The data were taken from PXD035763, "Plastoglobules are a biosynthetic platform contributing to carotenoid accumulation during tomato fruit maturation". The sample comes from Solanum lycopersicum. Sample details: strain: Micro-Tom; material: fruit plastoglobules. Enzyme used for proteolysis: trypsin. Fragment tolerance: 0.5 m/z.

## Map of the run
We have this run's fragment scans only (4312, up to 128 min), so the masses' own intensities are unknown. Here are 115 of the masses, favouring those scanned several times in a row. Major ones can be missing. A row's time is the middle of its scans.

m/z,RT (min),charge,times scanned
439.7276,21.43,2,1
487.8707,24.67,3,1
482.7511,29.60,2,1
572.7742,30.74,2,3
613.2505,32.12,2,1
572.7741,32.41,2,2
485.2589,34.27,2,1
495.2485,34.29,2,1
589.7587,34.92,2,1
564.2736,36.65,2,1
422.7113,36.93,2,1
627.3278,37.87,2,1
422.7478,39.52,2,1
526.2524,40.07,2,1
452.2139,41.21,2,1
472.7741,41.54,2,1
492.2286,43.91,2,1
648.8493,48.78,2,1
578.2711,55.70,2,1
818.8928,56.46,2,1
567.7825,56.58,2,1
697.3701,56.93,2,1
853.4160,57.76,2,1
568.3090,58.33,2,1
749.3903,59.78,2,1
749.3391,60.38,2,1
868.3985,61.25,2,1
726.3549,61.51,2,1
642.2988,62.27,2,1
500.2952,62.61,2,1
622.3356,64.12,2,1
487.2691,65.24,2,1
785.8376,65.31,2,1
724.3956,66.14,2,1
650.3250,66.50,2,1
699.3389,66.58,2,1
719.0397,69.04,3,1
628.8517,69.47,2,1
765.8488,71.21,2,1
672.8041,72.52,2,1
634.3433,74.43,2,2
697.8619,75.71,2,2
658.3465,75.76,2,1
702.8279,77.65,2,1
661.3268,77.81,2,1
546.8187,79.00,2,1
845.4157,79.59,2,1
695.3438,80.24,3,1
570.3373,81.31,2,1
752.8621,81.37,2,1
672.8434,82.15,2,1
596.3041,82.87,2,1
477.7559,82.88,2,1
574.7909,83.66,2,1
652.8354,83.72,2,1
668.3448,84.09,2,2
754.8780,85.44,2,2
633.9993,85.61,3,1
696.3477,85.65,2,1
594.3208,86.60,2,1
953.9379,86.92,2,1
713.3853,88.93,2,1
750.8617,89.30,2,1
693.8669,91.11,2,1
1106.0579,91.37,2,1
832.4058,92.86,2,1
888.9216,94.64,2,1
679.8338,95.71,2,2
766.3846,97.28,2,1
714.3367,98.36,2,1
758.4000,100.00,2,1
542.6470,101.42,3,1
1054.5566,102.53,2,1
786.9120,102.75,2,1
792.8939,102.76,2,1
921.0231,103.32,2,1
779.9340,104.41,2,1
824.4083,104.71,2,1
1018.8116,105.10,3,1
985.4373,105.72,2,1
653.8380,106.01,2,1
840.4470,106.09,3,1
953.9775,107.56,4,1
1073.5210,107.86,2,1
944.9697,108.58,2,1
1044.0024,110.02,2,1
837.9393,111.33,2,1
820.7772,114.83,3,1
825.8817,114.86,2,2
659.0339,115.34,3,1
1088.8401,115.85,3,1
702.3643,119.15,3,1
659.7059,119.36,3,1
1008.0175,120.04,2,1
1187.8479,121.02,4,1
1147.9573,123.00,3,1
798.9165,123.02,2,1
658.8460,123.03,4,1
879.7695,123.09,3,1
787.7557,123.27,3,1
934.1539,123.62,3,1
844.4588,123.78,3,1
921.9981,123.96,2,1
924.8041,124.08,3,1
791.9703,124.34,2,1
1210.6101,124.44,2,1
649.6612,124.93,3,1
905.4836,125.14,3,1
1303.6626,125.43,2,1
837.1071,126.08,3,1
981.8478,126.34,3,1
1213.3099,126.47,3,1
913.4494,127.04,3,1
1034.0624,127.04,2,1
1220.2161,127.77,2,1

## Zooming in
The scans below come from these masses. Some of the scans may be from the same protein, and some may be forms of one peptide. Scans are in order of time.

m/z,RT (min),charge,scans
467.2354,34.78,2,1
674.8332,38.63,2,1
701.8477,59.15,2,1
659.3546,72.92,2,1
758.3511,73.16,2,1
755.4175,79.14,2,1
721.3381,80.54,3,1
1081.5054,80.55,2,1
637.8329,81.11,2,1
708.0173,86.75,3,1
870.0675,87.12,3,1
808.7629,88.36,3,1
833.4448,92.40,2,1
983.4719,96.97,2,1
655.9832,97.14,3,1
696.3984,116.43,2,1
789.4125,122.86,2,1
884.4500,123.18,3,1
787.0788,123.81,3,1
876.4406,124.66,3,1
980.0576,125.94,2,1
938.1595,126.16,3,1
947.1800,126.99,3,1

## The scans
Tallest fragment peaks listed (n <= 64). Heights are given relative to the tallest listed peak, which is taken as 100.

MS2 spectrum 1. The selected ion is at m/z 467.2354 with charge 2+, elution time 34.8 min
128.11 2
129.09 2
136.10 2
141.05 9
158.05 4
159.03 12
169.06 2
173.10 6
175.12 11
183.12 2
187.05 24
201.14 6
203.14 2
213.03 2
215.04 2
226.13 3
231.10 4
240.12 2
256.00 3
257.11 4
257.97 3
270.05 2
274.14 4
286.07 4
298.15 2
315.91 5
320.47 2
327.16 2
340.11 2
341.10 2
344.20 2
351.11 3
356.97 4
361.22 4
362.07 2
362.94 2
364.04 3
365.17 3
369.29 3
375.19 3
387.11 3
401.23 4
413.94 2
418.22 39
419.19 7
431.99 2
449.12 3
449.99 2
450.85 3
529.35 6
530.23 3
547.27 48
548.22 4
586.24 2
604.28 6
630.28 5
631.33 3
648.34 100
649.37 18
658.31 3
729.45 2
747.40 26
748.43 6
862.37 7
Likeliest peptide: ADVTEGSVR
Estimated confidence: 99%
From: NAD(P)-binding domain-containing protein (LOC101268541, A0A3Q7FNK6)
Assignments: 158.05 = y1-NH3, 159.03 = a2, 169.06 = b2-H2O, 175.12 = y1, 187.05 = b2, 257.11 = y2-NH3, 274.14 = y2, 286.07 = b3, 344.20 = y3-NH3, 361.22 = y3, 387.11 = b4, 401.23 = y4-NH3, 418.22 = y4, 419.19 = y4 isotope, 529.35 = y5-H2O, 547.27 = y5, 548.22 = y5 isotope, 630.28 = y6-H2O, 648.34 = y6, 649.37 = y6 isotope, 747.40 = y7, 748.43 = y7 isotope, 862.37 = y8

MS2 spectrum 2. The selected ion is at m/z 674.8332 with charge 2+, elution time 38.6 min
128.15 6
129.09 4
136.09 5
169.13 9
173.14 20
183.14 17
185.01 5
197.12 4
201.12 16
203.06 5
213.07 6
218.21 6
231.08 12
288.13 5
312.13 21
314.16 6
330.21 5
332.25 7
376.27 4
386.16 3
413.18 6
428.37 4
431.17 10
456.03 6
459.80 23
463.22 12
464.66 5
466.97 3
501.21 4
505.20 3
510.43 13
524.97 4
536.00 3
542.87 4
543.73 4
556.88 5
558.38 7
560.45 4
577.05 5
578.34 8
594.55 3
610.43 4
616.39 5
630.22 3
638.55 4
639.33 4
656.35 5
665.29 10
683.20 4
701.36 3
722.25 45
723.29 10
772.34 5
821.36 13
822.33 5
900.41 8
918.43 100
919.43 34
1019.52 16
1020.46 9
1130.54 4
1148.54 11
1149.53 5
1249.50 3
Likeliest peptide: VTETPVGSDSSAAK
Estimated confidence: 99%
From: J domain-containing protein (A0A3Q7FTP6)
Assignments: 173.14 = a2, 183.14 = b2-H2O, 201.12 = b2, 218.21 = y2, 312.13 = b3-H2O, 330.21 = b3, 376.27 = y4, 413.18 = b4-H2O, 431.17 = b4, 459.80 = y10(2+), 463.22 = y5, 510.43 = y11(2+), 578.34 = y6, 656.35 = a7, 665.29 = y7, 722.25 = y8, 723.29 = y8 isotope, 821.36 = y9, 822.33 = y9 isotope, 900.41 = y10-H2O, 918.43 = y10, 919.43 = y10 isotope, 1019.52 = y11, 1020.46 = y11 isotope, 1130.54 = y12-H2O, 1148.54 = y12, 1149.53 = y12 isotope, 1249.50 = y13

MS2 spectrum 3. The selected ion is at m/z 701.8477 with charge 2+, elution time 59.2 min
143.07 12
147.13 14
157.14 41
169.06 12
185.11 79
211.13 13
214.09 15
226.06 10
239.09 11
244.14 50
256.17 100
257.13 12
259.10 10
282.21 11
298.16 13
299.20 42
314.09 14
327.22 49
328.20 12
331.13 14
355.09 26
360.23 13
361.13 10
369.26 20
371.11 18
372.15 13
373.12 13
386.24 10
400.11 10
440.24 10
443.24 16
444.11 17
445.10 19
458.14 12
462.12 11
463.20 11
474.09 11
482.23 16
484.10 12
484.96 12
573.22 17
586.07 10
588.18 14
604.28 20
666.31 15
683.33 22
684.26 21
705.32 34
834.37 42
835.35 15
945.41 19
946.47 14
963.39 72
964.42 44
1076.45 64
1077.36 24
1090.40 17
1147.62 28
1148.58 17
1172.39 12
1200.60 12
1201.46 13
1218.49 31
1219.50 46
Likeliest peptide: LAAAIEETC(+57.02)AEPK
Estimated confidence: 99%
From: Amidase domain-containing protein (LOC101267850, A0A3Q7FBW3)
Assignments: 147.13 = y1, 157.14 = a2, 185.11 = b2, 226.06 = y2-H2O, 244.14 = y2, 256.17 = b3, 299.20 = a4, 327.22 = b4, 373.12 = y3, 440.24 = b5, 444.11 = y4, 482.23 = y8(2+), 604.28 = y5, 705.32 = y6, 834.37 = y7, 835.35 = y7 isotope, 945.41 = y8-H2O, 946.47 = y8-H2O isotope, 963.39 = y8, 964.42 = y8 isotope, 1076.45 = y9, 1077.36 = y9 isotope, 1147.62 = y10, 1148.58 = y10 isotope, 1200.60 = y11-H2O, 1218.49 = y11

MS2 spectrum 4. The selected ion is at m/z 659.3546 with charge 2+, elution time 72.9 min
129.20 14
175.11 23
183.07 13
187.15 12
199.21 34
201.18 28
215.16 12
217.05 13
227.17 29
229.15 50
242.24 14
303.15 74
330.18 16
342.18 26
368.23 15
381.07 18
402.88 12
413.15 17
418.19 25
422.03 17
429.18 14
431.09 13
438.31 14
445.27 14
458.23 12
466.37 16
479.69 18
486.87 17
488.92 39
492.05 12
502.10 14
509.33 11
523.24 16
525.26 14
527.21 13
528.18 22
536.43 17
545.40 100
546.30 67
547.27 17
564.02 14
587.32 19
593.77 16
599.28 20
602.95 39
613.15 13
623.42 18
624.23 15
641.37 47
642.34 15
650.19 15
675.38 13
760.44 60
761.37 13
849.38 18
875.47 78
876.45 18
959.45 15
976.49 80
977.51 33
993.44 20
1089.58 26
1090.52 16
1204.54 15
Likeliest peptide: LDLTDTIKDGAR
Estimated confidence: 99%
From: Protein kinase domain-containing protein (ABC1K1, A0A3Q7HQ40)
Assignments: 175.11 = y1, 201.18 = a2, 229.15 = b2, 303.15 = y3, 330.18 = y6(2+), 342.18 = b3, 418.19 = y4, 438.31 = y8(2+), 488.92 = y9(2+), 545.40 = y10(2+), 546.30 = y5, 547.27 = y5 isotope, 602.95 = y11(2+), 641.37 = b6-H2O or y6-H2O, 650.19 = precursor-H2O(2+), 760.44 = y7, 761.37 = y7 isotope, 875.47 = y8, 876.45 = y8 isotope, 959.45 = y9-NH3, 976.49 = y9, 977.51 = y9 isotope, 1089.58 = y10, 1090.52 = y10 isotope, 1204.54 = y11

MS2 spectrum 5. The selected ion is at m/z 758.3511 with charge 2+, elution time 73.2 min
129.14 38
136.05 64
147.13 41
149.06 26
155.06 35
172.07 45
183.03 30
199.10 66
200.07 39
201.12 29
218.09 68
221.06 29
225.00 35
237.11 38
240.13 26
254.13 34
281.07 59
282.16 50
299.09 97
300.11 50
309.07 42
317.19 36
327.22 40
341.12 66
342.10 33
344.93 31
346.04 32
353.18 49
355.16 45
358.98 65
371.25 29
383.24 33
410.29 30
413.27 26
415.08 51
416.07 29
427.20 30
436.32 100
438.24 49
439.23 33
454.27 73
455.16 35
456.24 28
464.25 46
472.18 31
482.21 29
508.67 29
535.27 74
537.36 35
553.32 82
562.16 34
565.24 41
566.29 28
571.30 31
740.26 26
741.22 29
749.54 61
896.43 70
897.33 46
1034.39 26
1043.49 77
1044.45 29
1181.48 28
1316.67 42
Likeliest peptide: QAGSEFSEDTFVAK
Estimated confidence: 99%
From: PII-like protein (GLB1, Q6T2D2)
Assignments: 129.14 = y1-H2O, 147.13 = y1, 172.07 = a2, 183.03 = b2-NH3, 218.09 = y2, 240.13 = b3-NH3, 317.19 = y3, 464.25 = y4, 565.24 = y5, 749.54 = precursor-H2O(2+), 896.43 = y8, 897.33 = y8 isotope, 1034.39 = b10-H2O, 1043.49 = y9, 1044.45 = y9 isotope, 1181.48 = b11-H2O, 1316.67 = y12

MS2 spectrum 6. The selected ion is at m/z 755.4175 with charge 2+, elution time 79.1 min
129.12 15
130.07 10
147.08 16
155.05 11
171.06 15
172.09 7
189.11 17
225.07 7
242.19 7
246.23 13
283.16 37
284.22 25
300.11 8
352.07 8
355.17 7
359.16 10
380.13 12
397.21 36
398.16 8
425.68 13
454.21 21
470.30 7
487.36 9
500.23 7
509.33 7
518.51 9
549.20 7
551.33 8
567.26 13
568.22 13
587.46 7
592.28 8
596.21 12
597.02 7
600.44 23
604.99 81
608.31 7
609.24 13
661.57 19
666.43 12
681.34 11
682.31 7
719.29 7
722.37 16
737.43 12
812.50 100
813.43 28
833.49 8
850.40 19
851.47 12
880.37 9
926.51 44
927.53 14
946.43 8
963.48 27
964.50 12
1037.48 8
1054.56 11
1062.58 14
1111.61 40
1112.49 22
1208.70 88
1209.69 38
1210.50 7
Likeliest peptide: STLPGQNPDLQIVK
Estimated confidence: 99%
From: NAD(P)-binding domain-containing protein (LOC101268541, A0A3Q7FNK6)
Assignments: 129.12 = y1-H2O, 147.08 = y1, 171.06 = b2-H2O, 189.11 = b2, 246.23 = y2, 359.16 = y3, 470.30 = y4-NH3, 487.36 = y4, 567.26 = b6-NH3, 600.44 = y5, 604.99 = y11(2+), 661.57 = y12(2+), 681.34 = b7-NH3, 682.31 = b7-NH3 isotope, 812.50 = y7, 813.43 = y7 isotope, 926.51 = y8, 927.53 = y8 isotope, 1054.56 = y9, 1111.61 = y10, 1112.49 = y10 isotope, 1208.70 = y11, 1209.69 = y11 isotope

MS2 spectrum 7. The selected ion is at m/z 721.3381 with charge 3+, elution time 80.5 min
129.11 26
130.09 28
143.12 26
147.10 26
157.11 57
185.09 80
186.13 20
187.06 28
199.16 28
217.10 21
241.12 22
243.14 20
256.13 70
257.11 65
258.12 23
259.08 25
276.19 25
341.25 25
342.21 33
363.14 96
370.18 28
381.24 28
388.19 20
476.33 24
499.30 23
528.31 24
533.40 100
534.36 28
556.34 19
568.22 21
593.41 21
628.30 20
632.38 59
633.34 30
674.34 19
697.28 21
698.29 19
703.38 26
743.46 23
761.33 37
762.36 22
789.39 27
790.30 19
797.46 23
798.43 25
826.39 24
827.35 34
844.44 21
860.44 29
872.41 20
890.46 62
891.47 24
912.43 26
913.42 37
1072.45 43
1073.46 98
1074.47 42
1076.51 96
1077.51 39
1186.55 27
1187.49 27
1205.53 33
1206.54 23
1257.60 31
Likeliest peptide: AANIEESEIEGEEEVGISEK
Estimated confidence: 99%
From: NAD(P)-binding domain-containing protein (LOC101268541, A0A3Q7FNK6)
Assignments: 129.11 = y1-H2O or b3(2+), 130.09 = y1-NH3, 143.12 = b2, 147.10 = y1, 259.08 = y2-NH3, 276.19 = y2, 342.21 = a4, 363.14 = y3, 370.18 = b4, 381.24 = y7(2+), 476.33 = y4, 499.30 = b5, 533.40 = y5, 534.36 = y5 isotope, 628.30 = b6, 632.38 = y6, 633.34 = y6 isotope, 697.28 = b7-H2O, 743.46 = y7-H2O, 761.33 = y7, 762.36 = y7 isotope, 826.39 = b8-H2O, 827.35 = b8-NH3, 844.44 = b8, 872.41 = y8-H2O, 890.46 = y8, 891.47 = y8 isotope, 1076.51 = y10, 1077.51 = y10 isotope, 1187.49 = y11-H2O, 1205.53 = y11, 1206.54 = y11 isotope

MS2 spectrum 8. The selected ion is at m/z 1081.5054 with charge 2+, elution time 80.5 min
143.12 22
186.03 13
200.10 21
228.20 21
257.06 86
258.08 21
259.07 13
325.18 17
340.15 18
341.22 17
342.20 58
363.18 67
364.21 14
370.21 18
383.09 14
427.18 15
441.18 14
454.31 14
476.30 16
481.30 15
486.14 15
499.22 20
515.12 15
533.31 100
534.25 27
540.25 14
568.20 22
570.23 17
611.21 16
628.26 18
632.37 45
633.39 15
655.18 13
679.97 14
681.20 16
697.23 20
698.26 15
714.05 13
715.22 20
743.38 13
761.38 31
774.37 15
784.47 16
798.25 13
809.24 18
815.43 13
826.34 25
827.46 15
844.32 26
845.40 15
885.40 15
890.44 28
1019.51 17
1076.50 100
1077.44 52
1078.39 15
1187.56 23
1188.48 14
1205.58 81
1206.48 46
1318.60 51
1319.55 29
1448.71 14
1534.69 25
The same neutral mass as scan 7, in a different charge state and at about the same time. The peaks in common include that scan's y3, y4, y5, y6, y7, y8, y10 and y11.
Likeliest peptide: AANIEESEIEGEEEVGISEK
Estimated confidence: 99%
From: NAD(P)-binding domain-containing protein (LOC101268541, A0A3Q7FNK6)
Assignments: 143.12 = b2, 257.06 = b3, 342.20 = a4, 363.18 = y3, 364.21 = y3 isotope, 370.21 = b4, 476.30 = y4, 481.30 = b5-H2O, 499.22 = b5, 533.31 = y5, 534.25 = y5 isotope, 611.21 = b6-NH3, 628.26 = b6, 632.37 = y6, 633.39 = y6 isotope, 697.23 = b7-H2O, 715.22 = b7, 743.38 = y7-H2O, 761.38 = y7, 826.34 = b8-H2O, 827.46 = b8-H2O isotope, 844.32 = b8, 845.40 = b8 isotope, 890.44 = y8, 1019.51 = y9, 1076.50 = y10, 1077.44 = y10 isotope, 1187.56 = y11-H2O, 1205.58 = y11, 1206.48 = y11 isotope, 1318.60 = y12, 1319.55 = y12 isotope, 1534.69 = y14

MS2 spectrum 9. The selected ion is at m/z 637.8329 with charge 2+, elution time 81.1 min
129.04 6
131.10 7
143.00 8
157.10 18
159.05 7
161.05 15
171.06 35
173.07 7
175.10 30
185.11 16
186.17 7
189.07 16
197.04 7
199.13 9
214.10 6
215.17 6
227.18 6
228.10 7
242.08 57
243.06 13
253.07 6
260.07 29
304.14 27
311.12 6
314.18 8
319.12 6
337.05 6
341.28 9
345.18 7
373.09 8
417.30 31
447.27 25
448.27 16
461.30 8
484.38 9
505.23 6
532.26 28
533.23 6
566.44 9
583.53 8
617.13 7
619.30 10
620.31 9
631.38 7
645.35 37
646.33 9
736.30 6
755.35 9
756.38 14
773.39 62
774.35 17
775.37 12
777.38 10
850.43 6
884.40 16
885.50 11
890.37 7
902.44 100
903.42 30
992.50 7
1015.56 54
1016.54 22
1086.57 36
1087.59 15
Likeliest peptide: TSALEQLDIER
Estimated confidence: 99%
From: Protein kinase domain-containing protein (ABC1K1, A0A3Q7HQ40)
Assignments: 157.10 = y1-H2O, 161.05 = a2, 171.06 = b2-H2O, 175.10 = y1, 189.07 = b2, 242.08 = b3-H2O, 260.07 = b3, 304.14 = y2, 314.18 = y5-H2O(2+), 345.18 = a4, 373.09 = b4, 417.30 = y3, 532.26 = y4, 533.23 = y4 isotope, 645.35 = y5, 646.33 = y5 isotope, 755.35 = y6-H2O, 756.38 = y6-NH3, 773.39 = y6, 774.35 = y6 isotope, 884.40 = y7-H2O, 885.50 = y7-H2O isotope, 902.44 = y7, 903.42 = y7 isotope, 1015.56 = y8, 1016.54 = y8 isotope, 1086.57 = y9, 1087.59 = y9 isotope

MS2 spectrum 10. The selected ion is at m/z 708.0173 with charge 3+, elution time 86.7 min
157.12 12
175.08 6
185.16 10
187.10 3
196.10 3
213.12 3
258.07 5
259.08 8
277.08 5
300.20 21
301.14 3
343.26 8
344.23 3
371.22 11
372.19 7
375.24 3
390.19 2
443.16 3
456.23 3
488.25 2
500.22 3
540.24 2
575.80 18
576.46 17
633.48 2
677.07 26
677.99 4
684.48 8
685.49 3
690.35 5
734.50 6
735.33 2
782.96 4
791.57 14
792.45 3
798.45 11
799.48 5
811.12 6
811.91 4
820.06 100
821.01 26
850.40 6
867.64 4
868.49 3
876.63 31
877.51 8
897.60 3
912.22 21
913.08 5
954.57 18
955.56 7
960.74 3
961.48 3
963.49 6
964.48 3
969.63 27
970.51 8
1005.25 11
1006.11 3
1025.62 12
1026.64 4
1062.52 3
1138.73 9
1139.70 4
Likeliest peptide: LADAIGNDSDAVIC(+57.02)ATGFRR
Estimated confidence: 99%
From: NAD(P)-binding domain-containing protein (LOC101268541, A0A3Q7FNK6)
Assignments: 157.12 = a2 or y1-H2O, 175.08 = y1, 185.16 = b2, 300.20 = b3, 371.22 = b4, 575.80 = y10(2+), 633.48 = y11(2+), 677.07 = y12(2+), 690.35 = y6-NH3, 734.50 = y13(2+), 791.57 = y14(2+), 820.06 = y15(2+), 850.40 = y7-NH3, 876.63 = y16(2+), 912.22 = y17(2+), 954.57 = b10-H2O, 955.56 = b10-H2O isotope, 963.49 = y8-NH3, 964.48 = y8-NH3 isotope, 969.63 = y18(2+), 1005.25 = y19(2+), 1025.62 = b11-H2O, 1026.64 = b11-H2O isotope

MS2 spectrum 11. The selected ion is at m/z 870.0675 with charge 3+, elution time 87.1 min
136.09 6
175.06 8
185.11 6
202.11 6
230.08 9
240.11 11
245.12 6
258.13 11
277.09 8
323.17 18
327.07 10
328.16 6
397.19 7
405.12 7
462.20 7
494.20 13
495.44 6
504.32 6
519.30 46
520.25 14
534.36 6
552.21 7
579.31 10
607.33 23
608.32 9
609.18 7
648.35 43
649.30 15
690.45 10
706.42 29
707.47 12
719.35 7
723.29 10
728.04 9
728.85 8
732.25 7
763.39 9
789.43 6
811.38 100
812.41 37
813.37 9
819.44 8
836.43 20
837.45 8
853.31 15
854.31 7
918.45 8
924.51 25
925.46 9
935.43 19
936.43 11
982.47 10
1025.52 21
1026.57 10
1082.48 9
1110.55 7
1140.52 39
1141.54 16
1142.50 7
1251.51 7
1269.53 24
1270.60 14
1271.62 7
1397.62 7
Likeliest peptide: NDPPQGNIVM(+15.99)EQEDTLYEGSISR
Estimated confidence: 99%
From: NAD(P)-binding domain-containing protein (LOC101268541, A0A3Q7FNK6)
Assignments: 136.09 = imm. Y, 175.06 = y1, 202.11 = a2, 230.08 = b2, 245.12 = y2-NH3, 327.07 = b3, 462.20 = y4, 519.30 = y5, 520.25 = y5 isotope, 534.36 = b5-H2O, 552.21 = b5, 648.35 = y6, 649.30 = y6 isotope, 690.45 = y12-H2O(2+), 723.29 = b7, 811.38 = y7, 812.41 = y7 isotope, 819.44 = b8-NH3, 836.43 = b8, 918.45 = b9-NH3, 924.51 = y8, 925.46 = y8 isotope, 935.43 = b9, 936.43 = b9 isotope, 1025.52 = y9, 1026.57 = y9 isotope, 1082.48 = b10, 1140.52 = y10, 1251.51 = y11-H2O, 1269.53 = y11, 1270.60 = y11 isotope, 1397.62 = y12

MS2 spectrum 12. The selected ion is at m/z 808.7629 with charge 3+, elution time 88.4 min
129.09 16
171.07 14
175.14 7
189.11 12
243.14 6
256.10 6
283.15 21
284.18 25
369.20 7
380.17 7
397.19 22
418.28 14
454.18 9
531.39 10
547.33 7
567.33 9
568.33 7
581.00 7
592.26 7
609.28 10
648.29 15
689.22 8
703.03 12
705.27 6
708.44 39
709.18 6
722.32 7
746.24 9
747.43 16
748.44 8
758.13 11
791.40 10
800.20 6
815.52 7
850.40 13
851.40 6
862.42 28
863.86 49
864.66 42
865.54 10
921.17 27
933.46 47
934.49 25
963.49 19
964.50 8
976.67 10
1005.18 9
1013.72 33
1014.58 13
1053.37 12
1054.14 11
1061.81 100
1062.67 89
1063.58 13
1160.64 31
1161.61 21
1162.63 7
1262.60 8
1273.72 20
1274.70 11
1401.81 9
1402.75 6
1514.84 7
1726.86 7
Against scan 6, this peptide measures about 914.45 Da heavier. Shared peaks include that scan's b2. Moved by the same mass: that scan's y2 to 1160.64 (y11 here), y3 to 1273.72 (y12 here), y4 to 1401.81 (y13 here), y5 to 1514.84 (y14 here), y7 to 1726.86 (y16 here).
Likeliest peptide: STLPGQNPDLQIVKADVTEGSVR
Estimated confidence: 99%
From: NAD(P)-binding domain-containing protein (LOC101268541, A0A3Q7FNK6)
Assignments: 171.07 = b2-H2O, 175.14 = y1, 189.11 = b2, 256.10 = y2-H2O, 284.18 = b3-H2O, 418.28 = y4, 531.39 = y10(2+), 547.33 = y5, 567.33 = b6-NH3 or b11-H2O(2+), 581.00 = y11(2+), 648.29 = y6, 708.44 = y20(3+), 746.24 = y21(3+) or b14(2+), 747.43 = y7, 748.44 = y7 isotope, 758.13 = y14(2+), 815.52 = y15(2+), 862.42 = y8, 863.86 = y16(2+), 921.17 = y17(2+), 933.46 = y9, 934.49 = y9 isotope, 1013.72 = y19(2+), 1061.81 = y20(2+) or y10, 1160.64 = y11, 1161.61 = y11 isotope, 1273.72 = y12, 1274.70 = y12 isotope, 1401.81 = y13, 1402.75 = y13 isotope, 1514.84 = y14, 1726.86 = y16

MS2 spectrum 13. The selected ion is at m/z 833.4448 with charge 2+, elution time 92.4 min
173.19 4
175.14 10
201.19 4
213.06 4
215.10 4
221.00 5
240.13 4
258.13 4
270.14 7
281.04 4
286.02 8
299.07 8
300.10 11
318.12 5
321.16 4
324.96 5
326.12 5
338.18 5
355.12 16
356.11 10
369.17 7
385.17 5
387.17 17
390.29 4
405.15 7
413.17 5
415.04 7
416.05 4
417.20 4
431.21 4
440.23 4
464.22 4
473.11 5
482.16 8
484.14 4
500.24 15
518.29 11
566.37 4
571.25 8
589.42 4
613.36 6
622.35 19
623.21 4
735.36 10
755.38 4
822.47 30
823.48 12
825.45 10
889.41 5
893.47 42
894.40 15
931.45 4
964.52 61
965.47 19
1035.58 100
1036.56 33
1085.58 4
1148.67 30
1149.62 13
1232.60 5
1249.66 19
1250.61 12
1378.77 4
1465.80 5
Likeliest peptide: ISSETIAAASLGQVYR
Estimated confidence: 99%
From: Protein kinase domain-containing protein (ABC1K1, A0A3Q7HQ40)
Assignments: 173.19 = a2, 175.14 = y1, 201.19 = b2, 270.14 = b3-H2O, 321.16 = y2-NH3, 338.18 = y2, 417.20 = b4, 500.24 = b5-H2O, 518.29 = b5, 613.36 = b6-H2O, 622.35 = y5, 623.21 = y5 isotope, 735.36 = y6, 755.38 = b8-H2O, 822.47 = y7, 823.48 = y7 isotope, 893.47 = y8, 894.40 = y8 isotope, 931.45 = b10, 964.52 = y9, 965.47 = y9 isotope, 1035.58 = y10, 1036.56 = y10 isotope, 1148.67 = y11, 1149.62 = y11 isotope, 1232.60 = y12-NH3, 1249.66 = y12, 1250.61 = y12 isotope, 1378.77 = y13, 1465.80 = y14

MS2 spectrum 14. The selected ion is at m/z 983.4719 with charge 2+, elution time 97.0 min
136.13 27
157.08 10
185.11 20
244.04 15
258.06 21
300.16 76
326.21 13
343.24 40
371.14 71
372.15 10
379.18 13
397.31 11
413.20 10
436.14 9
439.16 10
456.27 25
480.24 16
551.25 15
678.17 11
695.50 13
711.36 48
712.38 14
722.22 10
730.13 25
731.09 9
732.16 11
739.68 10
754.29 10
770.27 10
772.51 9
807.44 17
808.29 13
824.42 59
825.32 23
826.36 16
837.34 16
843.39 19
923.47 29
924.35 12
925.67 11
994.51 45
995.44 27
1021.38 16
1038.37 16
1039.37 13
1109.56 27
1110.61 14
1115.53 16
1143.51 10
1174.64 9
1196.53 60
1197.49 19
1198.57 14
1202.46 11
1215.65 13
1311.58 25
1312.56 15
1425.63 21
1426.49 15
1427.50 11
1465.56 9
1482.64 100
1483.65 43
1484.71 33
Relative to scan 10, the neutral mass is about 156.10 Da lighter. The peaks in common include that scan's b2, b3 and b4.
Likeliest peptide: LADAIGNDSDAVIC(+57.02)ATGFR
Estimated confidence: 99%
From: NAD(P)-binding domain-containing protein (LOC101268541, A0A3Q7FNK6)
Assignments: 157.08 = a2 or y1-H2O, 185.11 = b2, 300.16 = b3, 343.24 = a4, 371.14 = b4, 372.15 = b4 isotope, 379.18 = y3, 456.27 = a5, 480.24 = y4, 551.25 = y5, 711.36 = y6, 712.38 = y6 isotope, 770.27 = b8, 807.44 = y7-NH3, 824.42 = y7, 825.32 = y7 isotope, 923.47 = y8, 924.35 = y8 isotope, 994.51 = y9, 995.44 = y9 isotope, 1109.56 = y10, 1110.61 = y10 isotope, 1196.53 = y11, 1197.49 = y11 isotope, 1311.58 = y12, 1312.56 = y12 isotope, 1425.63 = y13, 1426.49 = y13 isotope, 1482.64 = y14, 1483.65 = y14 isotope

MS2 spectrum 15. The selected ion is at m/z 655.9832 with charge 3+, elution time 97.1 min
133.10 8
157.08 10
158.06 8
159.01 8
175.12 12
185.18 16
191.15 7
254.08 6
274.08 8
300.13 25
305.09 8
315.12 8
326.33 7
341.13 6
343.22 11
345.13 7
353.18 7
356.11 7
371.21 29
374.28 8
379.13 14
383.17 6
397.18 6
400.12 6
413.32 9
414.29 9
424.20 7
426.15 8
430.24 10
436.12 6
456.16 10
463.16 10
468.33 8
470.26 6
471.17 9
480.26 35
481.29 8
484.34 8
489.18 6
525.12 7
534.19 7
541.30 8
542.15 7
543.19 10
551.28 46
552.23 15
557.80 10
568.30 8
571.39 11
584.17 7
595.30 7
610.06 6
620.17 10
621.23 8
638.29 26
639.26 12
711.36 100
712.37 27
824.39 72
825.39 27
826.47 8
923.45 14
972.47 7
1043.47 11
The same neutral mass as scan 14, in a different charge state and at about the same time. Recurring here: that scan's b3, b4, y3, y4, y5, y6, y7 and y8.
Likeliest peptide: LADAIGNDSDAVIC(+57.02)ATGFR
Estimated confidence: 99%
From: NAD(P)-binding domain-containing protein (LOC101268541, A0A3Q7FNK6)
Assignments: 157.08 = y1-H2O or a2, 175.12 = y1, 185.18 = b2, 300.13 = b3, 343.22 = a4, 353.18 = b4-H2O, 371.21 = b4, 379.13 = y3, 463.16 = y4-NH3, 480.26 = y4, 481.29 = y4 isotope, 484.34 = b5, 541.30 = b6, 551.28 = y5, 552.23 = y5 isotope, 638.29 = b7-NH3, 639.26 = b7-NH3 isotope, 711.36 = y6, 712.37 = y6 isotope, 824.39 = y7, 825.39 = y7 isotope, 923.45 = y8, 972.47 = b10, 1043.47 = b11

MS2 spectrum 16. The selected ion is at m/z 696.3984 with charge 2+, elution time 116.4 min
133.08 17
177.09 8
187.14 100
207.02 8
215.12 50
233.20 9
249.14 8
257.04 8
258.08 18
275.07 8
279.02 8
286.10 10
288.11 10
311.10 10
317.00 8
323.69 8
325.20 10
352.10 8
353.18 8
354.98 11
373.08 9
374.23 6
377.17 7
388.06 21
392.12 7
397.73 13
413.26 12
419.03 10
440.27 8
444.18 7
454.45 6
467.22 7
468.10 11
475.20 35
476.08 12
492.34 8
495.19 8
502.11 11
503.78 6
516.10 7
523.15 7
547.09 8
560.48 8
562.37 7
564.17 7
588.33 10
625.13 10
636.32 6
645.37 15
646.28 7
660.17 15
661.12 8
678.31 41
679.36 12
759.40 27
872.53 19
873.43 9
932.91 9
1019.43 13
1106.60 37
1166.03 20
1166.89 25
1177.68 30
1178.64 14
Likeliest peptide: TLASFLNGISLQK
Estimated confidence: 99%
From: Protein kinase domain-containing protein (ABC1K1, A0A3Q7HQ40)
Assignments: 187.14 = a2, 215.12 = b2, 258.08 = a3 or y2-NH3, 275.07 = y2, 286.10 = b3, 323.69 = y6(2+), 373.08 = b4, 475.20 = y4, 476.08 = y4 isotope, 492.34 = a5, 588.33 = y5, 645.37 = y6, 646.28 = y6 isotope, 759.40 = y7, 872.53 = y8, 873.43 = y8 isotope, 1019.43 = y9, 1106.60 = y10, 1177.68 = y11, 1178.64 = y11 isotope

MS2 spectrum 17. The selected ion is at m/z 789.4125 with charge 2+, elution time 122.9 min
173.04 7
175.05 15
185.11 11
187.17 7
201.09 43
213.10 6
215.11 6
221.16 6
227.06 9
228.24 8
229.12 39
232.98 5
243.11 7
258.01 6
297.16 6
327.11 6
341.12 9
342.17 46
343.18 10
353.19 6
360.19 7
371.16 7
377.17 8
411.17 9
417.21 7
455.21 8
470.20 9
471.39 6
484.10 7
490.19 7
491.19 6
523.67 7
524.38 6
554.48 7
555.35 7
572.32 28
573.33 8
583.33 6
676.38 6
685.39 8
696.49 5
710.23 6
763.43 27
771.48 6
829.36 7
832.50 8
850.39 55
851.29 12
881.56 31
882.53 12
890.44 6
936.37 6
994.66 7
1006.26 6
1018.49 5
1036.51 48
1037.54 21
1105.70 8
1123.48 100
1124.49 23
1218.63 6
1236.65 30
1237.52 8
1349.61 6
Likeliest peptide: DILLSWSSSVLSDR
Estimated confidence: 99%
From: Protein kinase domain-containing protein (ABC1K1, A0A3Q7HQ40)
Assignments: 175.05 = y1, 201.09 = a2, 229.12 = b2, 342.17 = b3, 360.19 = y3-NH3, 377.17 = y3, 455.21 = b4, 490.19 = y4, 524.38 = b5-H2O, 572.32 = y5-NH3, 573.33 = y5-NH3 isotope, 676.38 = y6, 710.23 = b6-H2O, 763.43 = y7, 832.50 = y8-H2O, 850.39 = y8, 851.29 = y8 isotope, 1018.49 = y9-H2O, 1036.51 = y9, 1037.54 = y9 isotope, 1123.48 = y10, 1124.49 = y10 isotope, 1218.63 = y11-H2O, 1236.65 = y11, 1237.52 = y11 isotope, 1349.61 = y12

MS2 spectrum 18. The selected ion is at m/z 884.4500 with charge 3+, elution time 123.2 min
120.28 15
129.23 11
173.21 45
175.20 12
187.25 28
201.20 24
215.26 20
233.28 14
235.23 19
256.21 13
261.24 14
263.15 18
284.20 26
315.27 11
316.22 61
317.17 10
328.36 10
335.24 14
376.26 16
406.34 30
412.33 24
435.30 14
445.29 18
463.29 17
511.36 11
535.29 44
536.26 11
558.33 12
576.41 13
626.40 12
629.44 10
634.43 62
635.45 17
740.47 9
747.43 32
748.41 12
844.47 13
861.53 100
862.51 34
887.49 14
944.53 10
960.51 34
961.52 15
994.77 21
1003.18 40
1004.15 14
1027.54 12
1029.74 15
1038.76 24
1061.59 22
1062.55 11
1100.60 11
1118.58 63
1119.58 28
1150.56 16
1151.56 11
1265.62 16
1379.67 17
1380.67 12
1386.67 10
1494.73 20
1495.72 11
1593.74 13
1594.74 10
Likeliest peptide: SLDFLAPWKVDNFGTVNLVEAC(+57.02)R
Estimated confidence: 99%
From: NAD(P)-binding domain-containing protein (LOC101268541, A0A3Q7FNK6)
Assignments: 173.21 = a2, 175.20 = y1, 201.20 = b2, 316.22 = b3, 335.24 = y2, 406.34 = y3, 435.30 = a4, 445.29 = b4-H2O, 463.29 = b4, 535.29 = y4, 536.26 = y4 isotope, 558.33 = b5-H2O, 576.41 = b5, 629.44 = b6-H2O, 634.43 = y5, 635.45 = y5 isotope, 747.43 = y6, 748.41 = y6 isotope, 844.47 = y7-NH3, 861.53 = y7 or y15(2+), 960.51 = y8, 961.52 = y8 isotope, 1003.18 = y17(2+), 1029.74 = y18-H2O(2+), 1038.76 = y18(2+), 1061.59 = y9, 1062.55 = y9 isotope, 1100.60 = y10-H2O, 1118.58 = y10, 1119.58 = y10 isotope, 1265.62 = y11, 1379.67 = y12, 1380.67 = y12 isotope, 1386.67 = b12, 1494.73 = y13, 1495.72 = y13 isotope, 1593.74 = y14, 1594.74 = y14 isotope

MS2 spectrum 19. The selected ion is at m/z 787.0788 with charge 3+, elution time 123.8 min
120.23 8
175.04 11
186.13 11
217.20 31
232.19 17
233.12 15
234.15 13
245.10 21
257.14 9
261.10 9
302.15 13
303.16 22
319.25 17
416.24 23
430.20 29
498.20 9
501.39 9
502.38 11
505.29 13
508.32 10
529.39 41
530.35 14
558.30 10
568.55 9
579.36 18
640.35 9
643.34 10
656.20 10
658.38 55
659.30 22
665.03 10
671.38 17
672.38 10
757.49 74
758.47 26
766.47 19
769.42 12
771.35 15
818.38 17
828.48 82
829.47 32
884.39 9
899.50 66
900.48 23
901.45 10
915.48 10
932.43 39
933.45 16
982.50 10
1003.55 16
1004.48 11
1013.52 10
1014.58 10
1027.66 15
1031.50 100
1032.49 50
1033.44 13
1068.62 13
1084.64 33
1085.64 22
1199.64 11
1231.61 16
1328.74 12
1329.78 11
Likeliest peptide: FLDSAHFNVPFGQAAVELLAGR
Estimated confidence: 99%
From: DUF642 domain-containing protein (LOC101251618, A0A3Q7F2V6)
Assignments: 175.04 = y1, 232.19 = y2, 261.10 = b2, 303.16 = y3, 416.24 = y4, 529.39 = y5, 530.35 = y5 isotope, 640.35 = y6-H2O, 643.34 = a6, 658.38 = y6, 659.30 = y6 isotope, 665.03 = y13(2+), 671.38 = b6, 757.49 = y7, 758.47 = y7 isotope, 766.47 = b14(2+), 771.35 = y15(2+), 818.38 = b7, 828.48 = y8, 829.47 = y8 isotope, 899.50 = y9, 900.48 = y9 isotope, 932.43 = b8, 933.45 = b8 isotope, 1003.55 = a9, 1013.52 = b9-H2O, 1027.66 = y10, 1031.50 = b9, 1032.49 = b9 isotope, 1084.64 = y11, 1085.64 = y11 isotope, 1231.61 = y12, 1328.74 = y13, 1329.78 = y13 isotope

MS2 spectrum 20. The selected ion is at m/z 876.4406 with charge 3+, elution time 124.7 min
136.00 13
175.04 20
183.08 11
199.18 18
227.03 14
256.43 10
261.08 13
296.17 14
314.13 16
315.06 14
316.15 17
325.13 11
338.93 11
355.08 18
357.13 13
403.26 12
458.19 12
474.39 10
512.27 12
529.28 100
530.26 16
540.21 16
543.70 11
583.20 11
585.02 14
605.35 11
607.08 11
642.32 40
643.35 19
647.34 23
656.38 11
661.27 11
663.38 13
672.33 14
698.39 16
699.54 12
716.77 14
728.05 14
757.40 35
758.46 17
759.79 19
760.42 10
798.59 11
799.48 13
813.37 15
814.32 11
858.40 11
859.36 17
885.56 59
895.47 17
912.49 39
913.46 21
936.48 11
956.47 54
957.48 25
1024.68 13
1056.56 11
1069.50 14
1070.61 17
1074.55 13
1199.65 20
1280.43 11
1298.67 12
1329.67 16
Likeliest peptide: LLEDQVDVPSMAMELAQDLPSVAR
Estimated confidence: 99%
From: Protein kinase domain-containing protein (ABC1K1, A0A3Q7HQ40)
Assignments: 175.04 = y1, 199.18 = a2, 512.27 = y5-NH3, 529.28 = y5, 530.26 = y5 isotope, 642.32 = y6, 643.35 = y6 isotope, 698.39 = b6, 757.40 = y7, 758.46 = y7 isotope, 813.37 = b7, 858.40 = y16(2+), 885.56 = y8, 912.49 = b8, 913.46 = b8 isotope, 956.47 = y9, 957.48 = y9 isotope, 1069.50 = y10, 1298.67 = b12, 1329.67 = y12

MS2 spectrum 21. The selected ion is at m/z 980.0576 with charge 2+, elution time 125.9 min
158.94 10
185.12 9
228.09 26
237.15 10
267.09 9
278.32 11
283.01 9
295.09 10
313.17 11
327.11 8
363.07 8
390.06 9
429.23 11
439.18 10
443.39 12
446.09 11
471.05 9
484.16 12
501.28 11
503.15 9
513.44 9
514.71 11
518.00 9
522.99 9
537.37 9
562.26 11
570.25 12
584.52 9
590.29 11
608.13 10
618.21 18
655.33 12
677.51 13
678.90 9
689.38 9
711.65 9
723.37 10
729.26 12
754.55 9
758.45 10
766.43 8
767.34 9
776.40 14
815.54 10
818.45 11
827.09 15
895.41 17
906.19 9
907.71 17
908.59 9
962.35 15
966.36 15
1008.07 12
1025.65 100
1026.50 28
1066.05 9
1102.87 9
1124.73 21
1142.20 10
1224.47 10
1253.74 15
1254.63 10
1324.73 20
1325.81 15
Likeliest peptide: FFLNLAEVPGIGSLIVNR
Estimated confidence: 99%
From: Amidase domain-containing protein (LOC101267850, A0A3Q7FBW3)
Assignments: 267.09 = a2, 295.09 = b2, 501.28 = y4, 513.44 = y10(2+), 689.38 = b6-NH3, 758.45 = y7, 818.45 = b7-NH3, 1025.65 = y10, 1026.50 = y10 isotope, 1124.73 = y11, 1253.74 = y12, 1254.63 = y12 isotope, 1324.73 = y13, 1325.81 = y13 isotope

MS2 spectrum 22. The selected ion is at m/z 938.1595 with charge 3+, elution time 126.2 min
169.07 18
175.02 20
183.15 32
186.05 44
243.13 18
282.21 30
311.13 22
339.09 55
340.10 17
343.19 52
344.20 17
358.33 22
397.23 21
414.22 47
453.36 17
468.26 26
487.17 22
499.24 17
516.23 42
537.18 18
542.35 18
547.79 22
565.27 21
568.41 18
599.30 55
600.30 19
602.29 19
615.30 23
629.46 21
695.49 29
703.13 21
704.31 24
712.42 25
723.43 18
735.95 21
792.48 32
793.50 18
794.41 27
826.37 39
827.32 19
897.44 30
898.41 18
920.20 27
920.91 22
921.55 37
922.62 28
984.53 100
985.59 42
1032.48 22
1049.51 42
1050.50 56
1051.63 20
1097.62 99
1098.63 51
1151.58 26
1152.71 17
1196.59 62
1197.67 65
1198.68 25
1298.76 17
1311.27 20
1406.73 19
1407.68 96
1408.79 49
Likeliest peptide: ANIDPALVEEVFFGNVLSANLGQAPAR
Estimated confidence: 99%
From: Acetyl-CoA C-acetyltranferase 1 (ACAT1, A0A3Q7GJA8)
Assignments: 169.07 = b2-NH3, 175.02 = y1, 186.05 = b2, 282.21 = b3-NH3, 343.19 = y3, 397.23 = y4-NH3 or b4-NH3, 414.22 = y4 or b4, 542.35 = y5, 565.27 = b6-NH3, 599.30 = y6, 600.30 = y6 isotope, 712.42 = y7, 723.43 = b13(2+), 794.41 = b8, 826.37 = y8, 827.32 = y8 isotope, 897.44 = y9, 898.41 = y9 isotope, 984.53 = y10, 985.59 = y10 isotope, 1097.62 = y11, 1098.63 = y11 isotope, 1151.58 = b11 or y22(2+), 1196.59 = y12, 1298.76 = b12

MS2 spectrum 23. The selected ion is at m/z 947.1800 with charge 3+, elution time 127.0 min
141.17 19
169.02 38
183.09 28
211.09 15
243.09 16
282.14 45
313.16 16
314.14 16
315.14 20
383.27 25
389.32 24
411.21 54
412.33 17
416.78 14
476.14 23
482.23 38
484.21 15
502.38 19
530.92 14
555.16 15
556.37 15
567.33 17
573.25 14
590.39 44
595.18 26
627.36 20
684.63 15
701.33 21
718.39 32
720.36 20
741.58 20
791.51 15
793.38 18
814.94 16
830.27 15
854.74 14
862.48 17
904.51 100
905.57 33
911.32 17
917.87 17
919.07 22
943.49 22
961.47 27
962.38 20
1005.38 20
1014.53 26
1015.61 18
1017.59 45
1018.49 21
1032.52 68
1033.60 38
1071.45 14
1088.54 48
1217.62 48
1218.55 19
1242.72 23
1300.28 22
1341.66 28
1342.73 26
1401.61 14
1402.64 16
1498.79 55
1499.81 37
Likeliest peptide: LGFLASGTDVAPIVPALEAIWQNSLEK
Estimated confidence: 99%
From: Protein kinase domain-containing protein (ABC1K1, A0A3Q7HQ40)
Assignments: 389.32 = y3, 476.14 = y4, 484.21 = b5-H2O, 502.38 = b5, 573.25 = y5-NH3, 590.39 = y5, 701.33 = y6-NH3 or y12(2+), 718.39 = y6, 720.36 = b15(2+), 862.48 = b9, 904.51 = y7, 905.57 = y7 isotope, 943.49 = b10-H2O, 961.47 = b10, 962.38 = b10 isotope, 1014.53 = b11-H2O, 1015.61 = b11-H2O isotope, 1017.59 = y8, 1018.49 = y8 isotope, 1032.52 = b11, 1033.60 = b11 isotope, 1088.54 = y9, 1217.62 = y10, 1218.55 = y10 isotope, 1242.72 = b13, 1341.66 = b14, 1342.73 = b14 isotope, 1401.61 = y12, 1498.79 = y13, 1499.81 = y13 isotope

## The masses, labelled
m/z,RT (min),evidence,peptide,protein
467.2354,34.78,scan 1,ADVTEGSVR,NAD(P)-binding domain-containing protein (A0A3Q7FNK6)
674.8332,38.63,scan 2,VTETPVGSDSSAAK,J domain-containing protein (A0A3Q7FTP6)
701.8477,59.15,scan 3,LAAAIEETC(+57.02)AEPK,Amidase domain-containing protein (A0A3Q7FBW3)
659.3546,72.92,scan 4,LDLTDTIKDGAR,ABC1K1
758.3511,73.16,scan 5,QAGSEFSEDTFVAK,GLB1
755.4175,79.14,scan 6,STLPGQNPDLQIVK,NAD(P)-binding domain-containing protein (A0A3Q7FNK6)
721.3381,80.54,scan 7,AANIEESEIEGEEEVGISEK,NAD(P)-binding domain-containing protein (A0A3Q7FNK6)
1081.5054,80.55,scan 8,AANIEESEIEGEEEVGISEK,NAD(P)-binding domain-containing protein (A0A3Q7FNK6)
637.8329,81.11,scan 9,TSALEQLDIER,ABC1K1
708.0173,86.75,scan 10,LADAIGNDSDAVIC(+57.02)ATGFRR,NAD(P)-binding domain-containing protein (A0A3Q7FNK6)
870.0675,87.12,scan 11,NDPPQGNIVM(+15.99)EQEDTLYEGSISR,NAD(P)-binding domain-containing protein (A0A3Q7FNK6)
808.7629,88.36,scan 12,STLPGQNPDLQIVKADVTEGSVR,NAD(P)-binding domain-containing protein (A0A3Q7FNK6)
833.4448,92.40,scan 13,ISSETIAAASLGQVYR,ABC1K1
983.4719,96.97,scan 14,LADAIGNDSDAVIC(+57.02)ATGFR,NAD(P)-binding domain-containing protein (A0A3Q7FNK6)
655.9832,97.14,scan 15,LADAIGNDSDAVIC(+57.02)ATGFR,NAD(P)-binding domain-containing protein (A0A3Q7FNK6)
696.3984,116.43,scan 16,TLASFLNGISLQK,ABC1K1
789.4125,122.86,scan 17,DILLSWSSSVLSDR,ABC1K1
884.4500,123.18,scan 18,SLDFLAPWKVDNFGTVNLVEAC(+57.02)R,NAD(P)-binding domain-containing protein (A0A3Q7FNK6)
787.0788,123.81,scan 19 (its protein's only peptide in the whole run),FLDSAHFNVPFGQAAVELLAGR,DUF642 domain-containing protein (A0A3Q7F2V6) (rests on one peptide)
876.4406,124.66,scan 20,LLEDQVDVPSMAMELAQDLPSVAR,ABC1K1
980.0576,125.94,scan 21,FFLNLAEVPGIGSLIVNR,Amidase domain-containing protein (A0A3Q7FBW3)
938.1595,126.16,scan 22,ANIDPALVEEVFFGNVLSANLGQAPAR,ACAT1
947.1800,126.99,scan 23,LGFLASGTDVAPIVPALEAIWQNSLEK,ABC1K1

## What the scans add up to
- Scans 1, 6, 7, 8, 10, 11, 12, 14, 15 and 18: 8 peptides of NAD(P)-binding domain-containing protein (LOC101268541, A0A3Q7FNK6). These scans cover residues 38-57, 96-161 and 226-248 of its 292 residues.
- Scans 3 and 21: 2 peptides of Amidase domain-containing protein (LOC101267850, A0A3Q7FBW3). These scans cover residues 37-54 and 583-595 of its 608 residues.
- Scans 4, 9, 13, 16, 17, 20 and 23: 7 peptides of Protein kinase domain-containing protein (ABC1K1, A0A3Q7HQ40). These scans cover residues 66-76, 209-224, 256-268, 427-453, 581-592 and 625-662 of its 662 residues.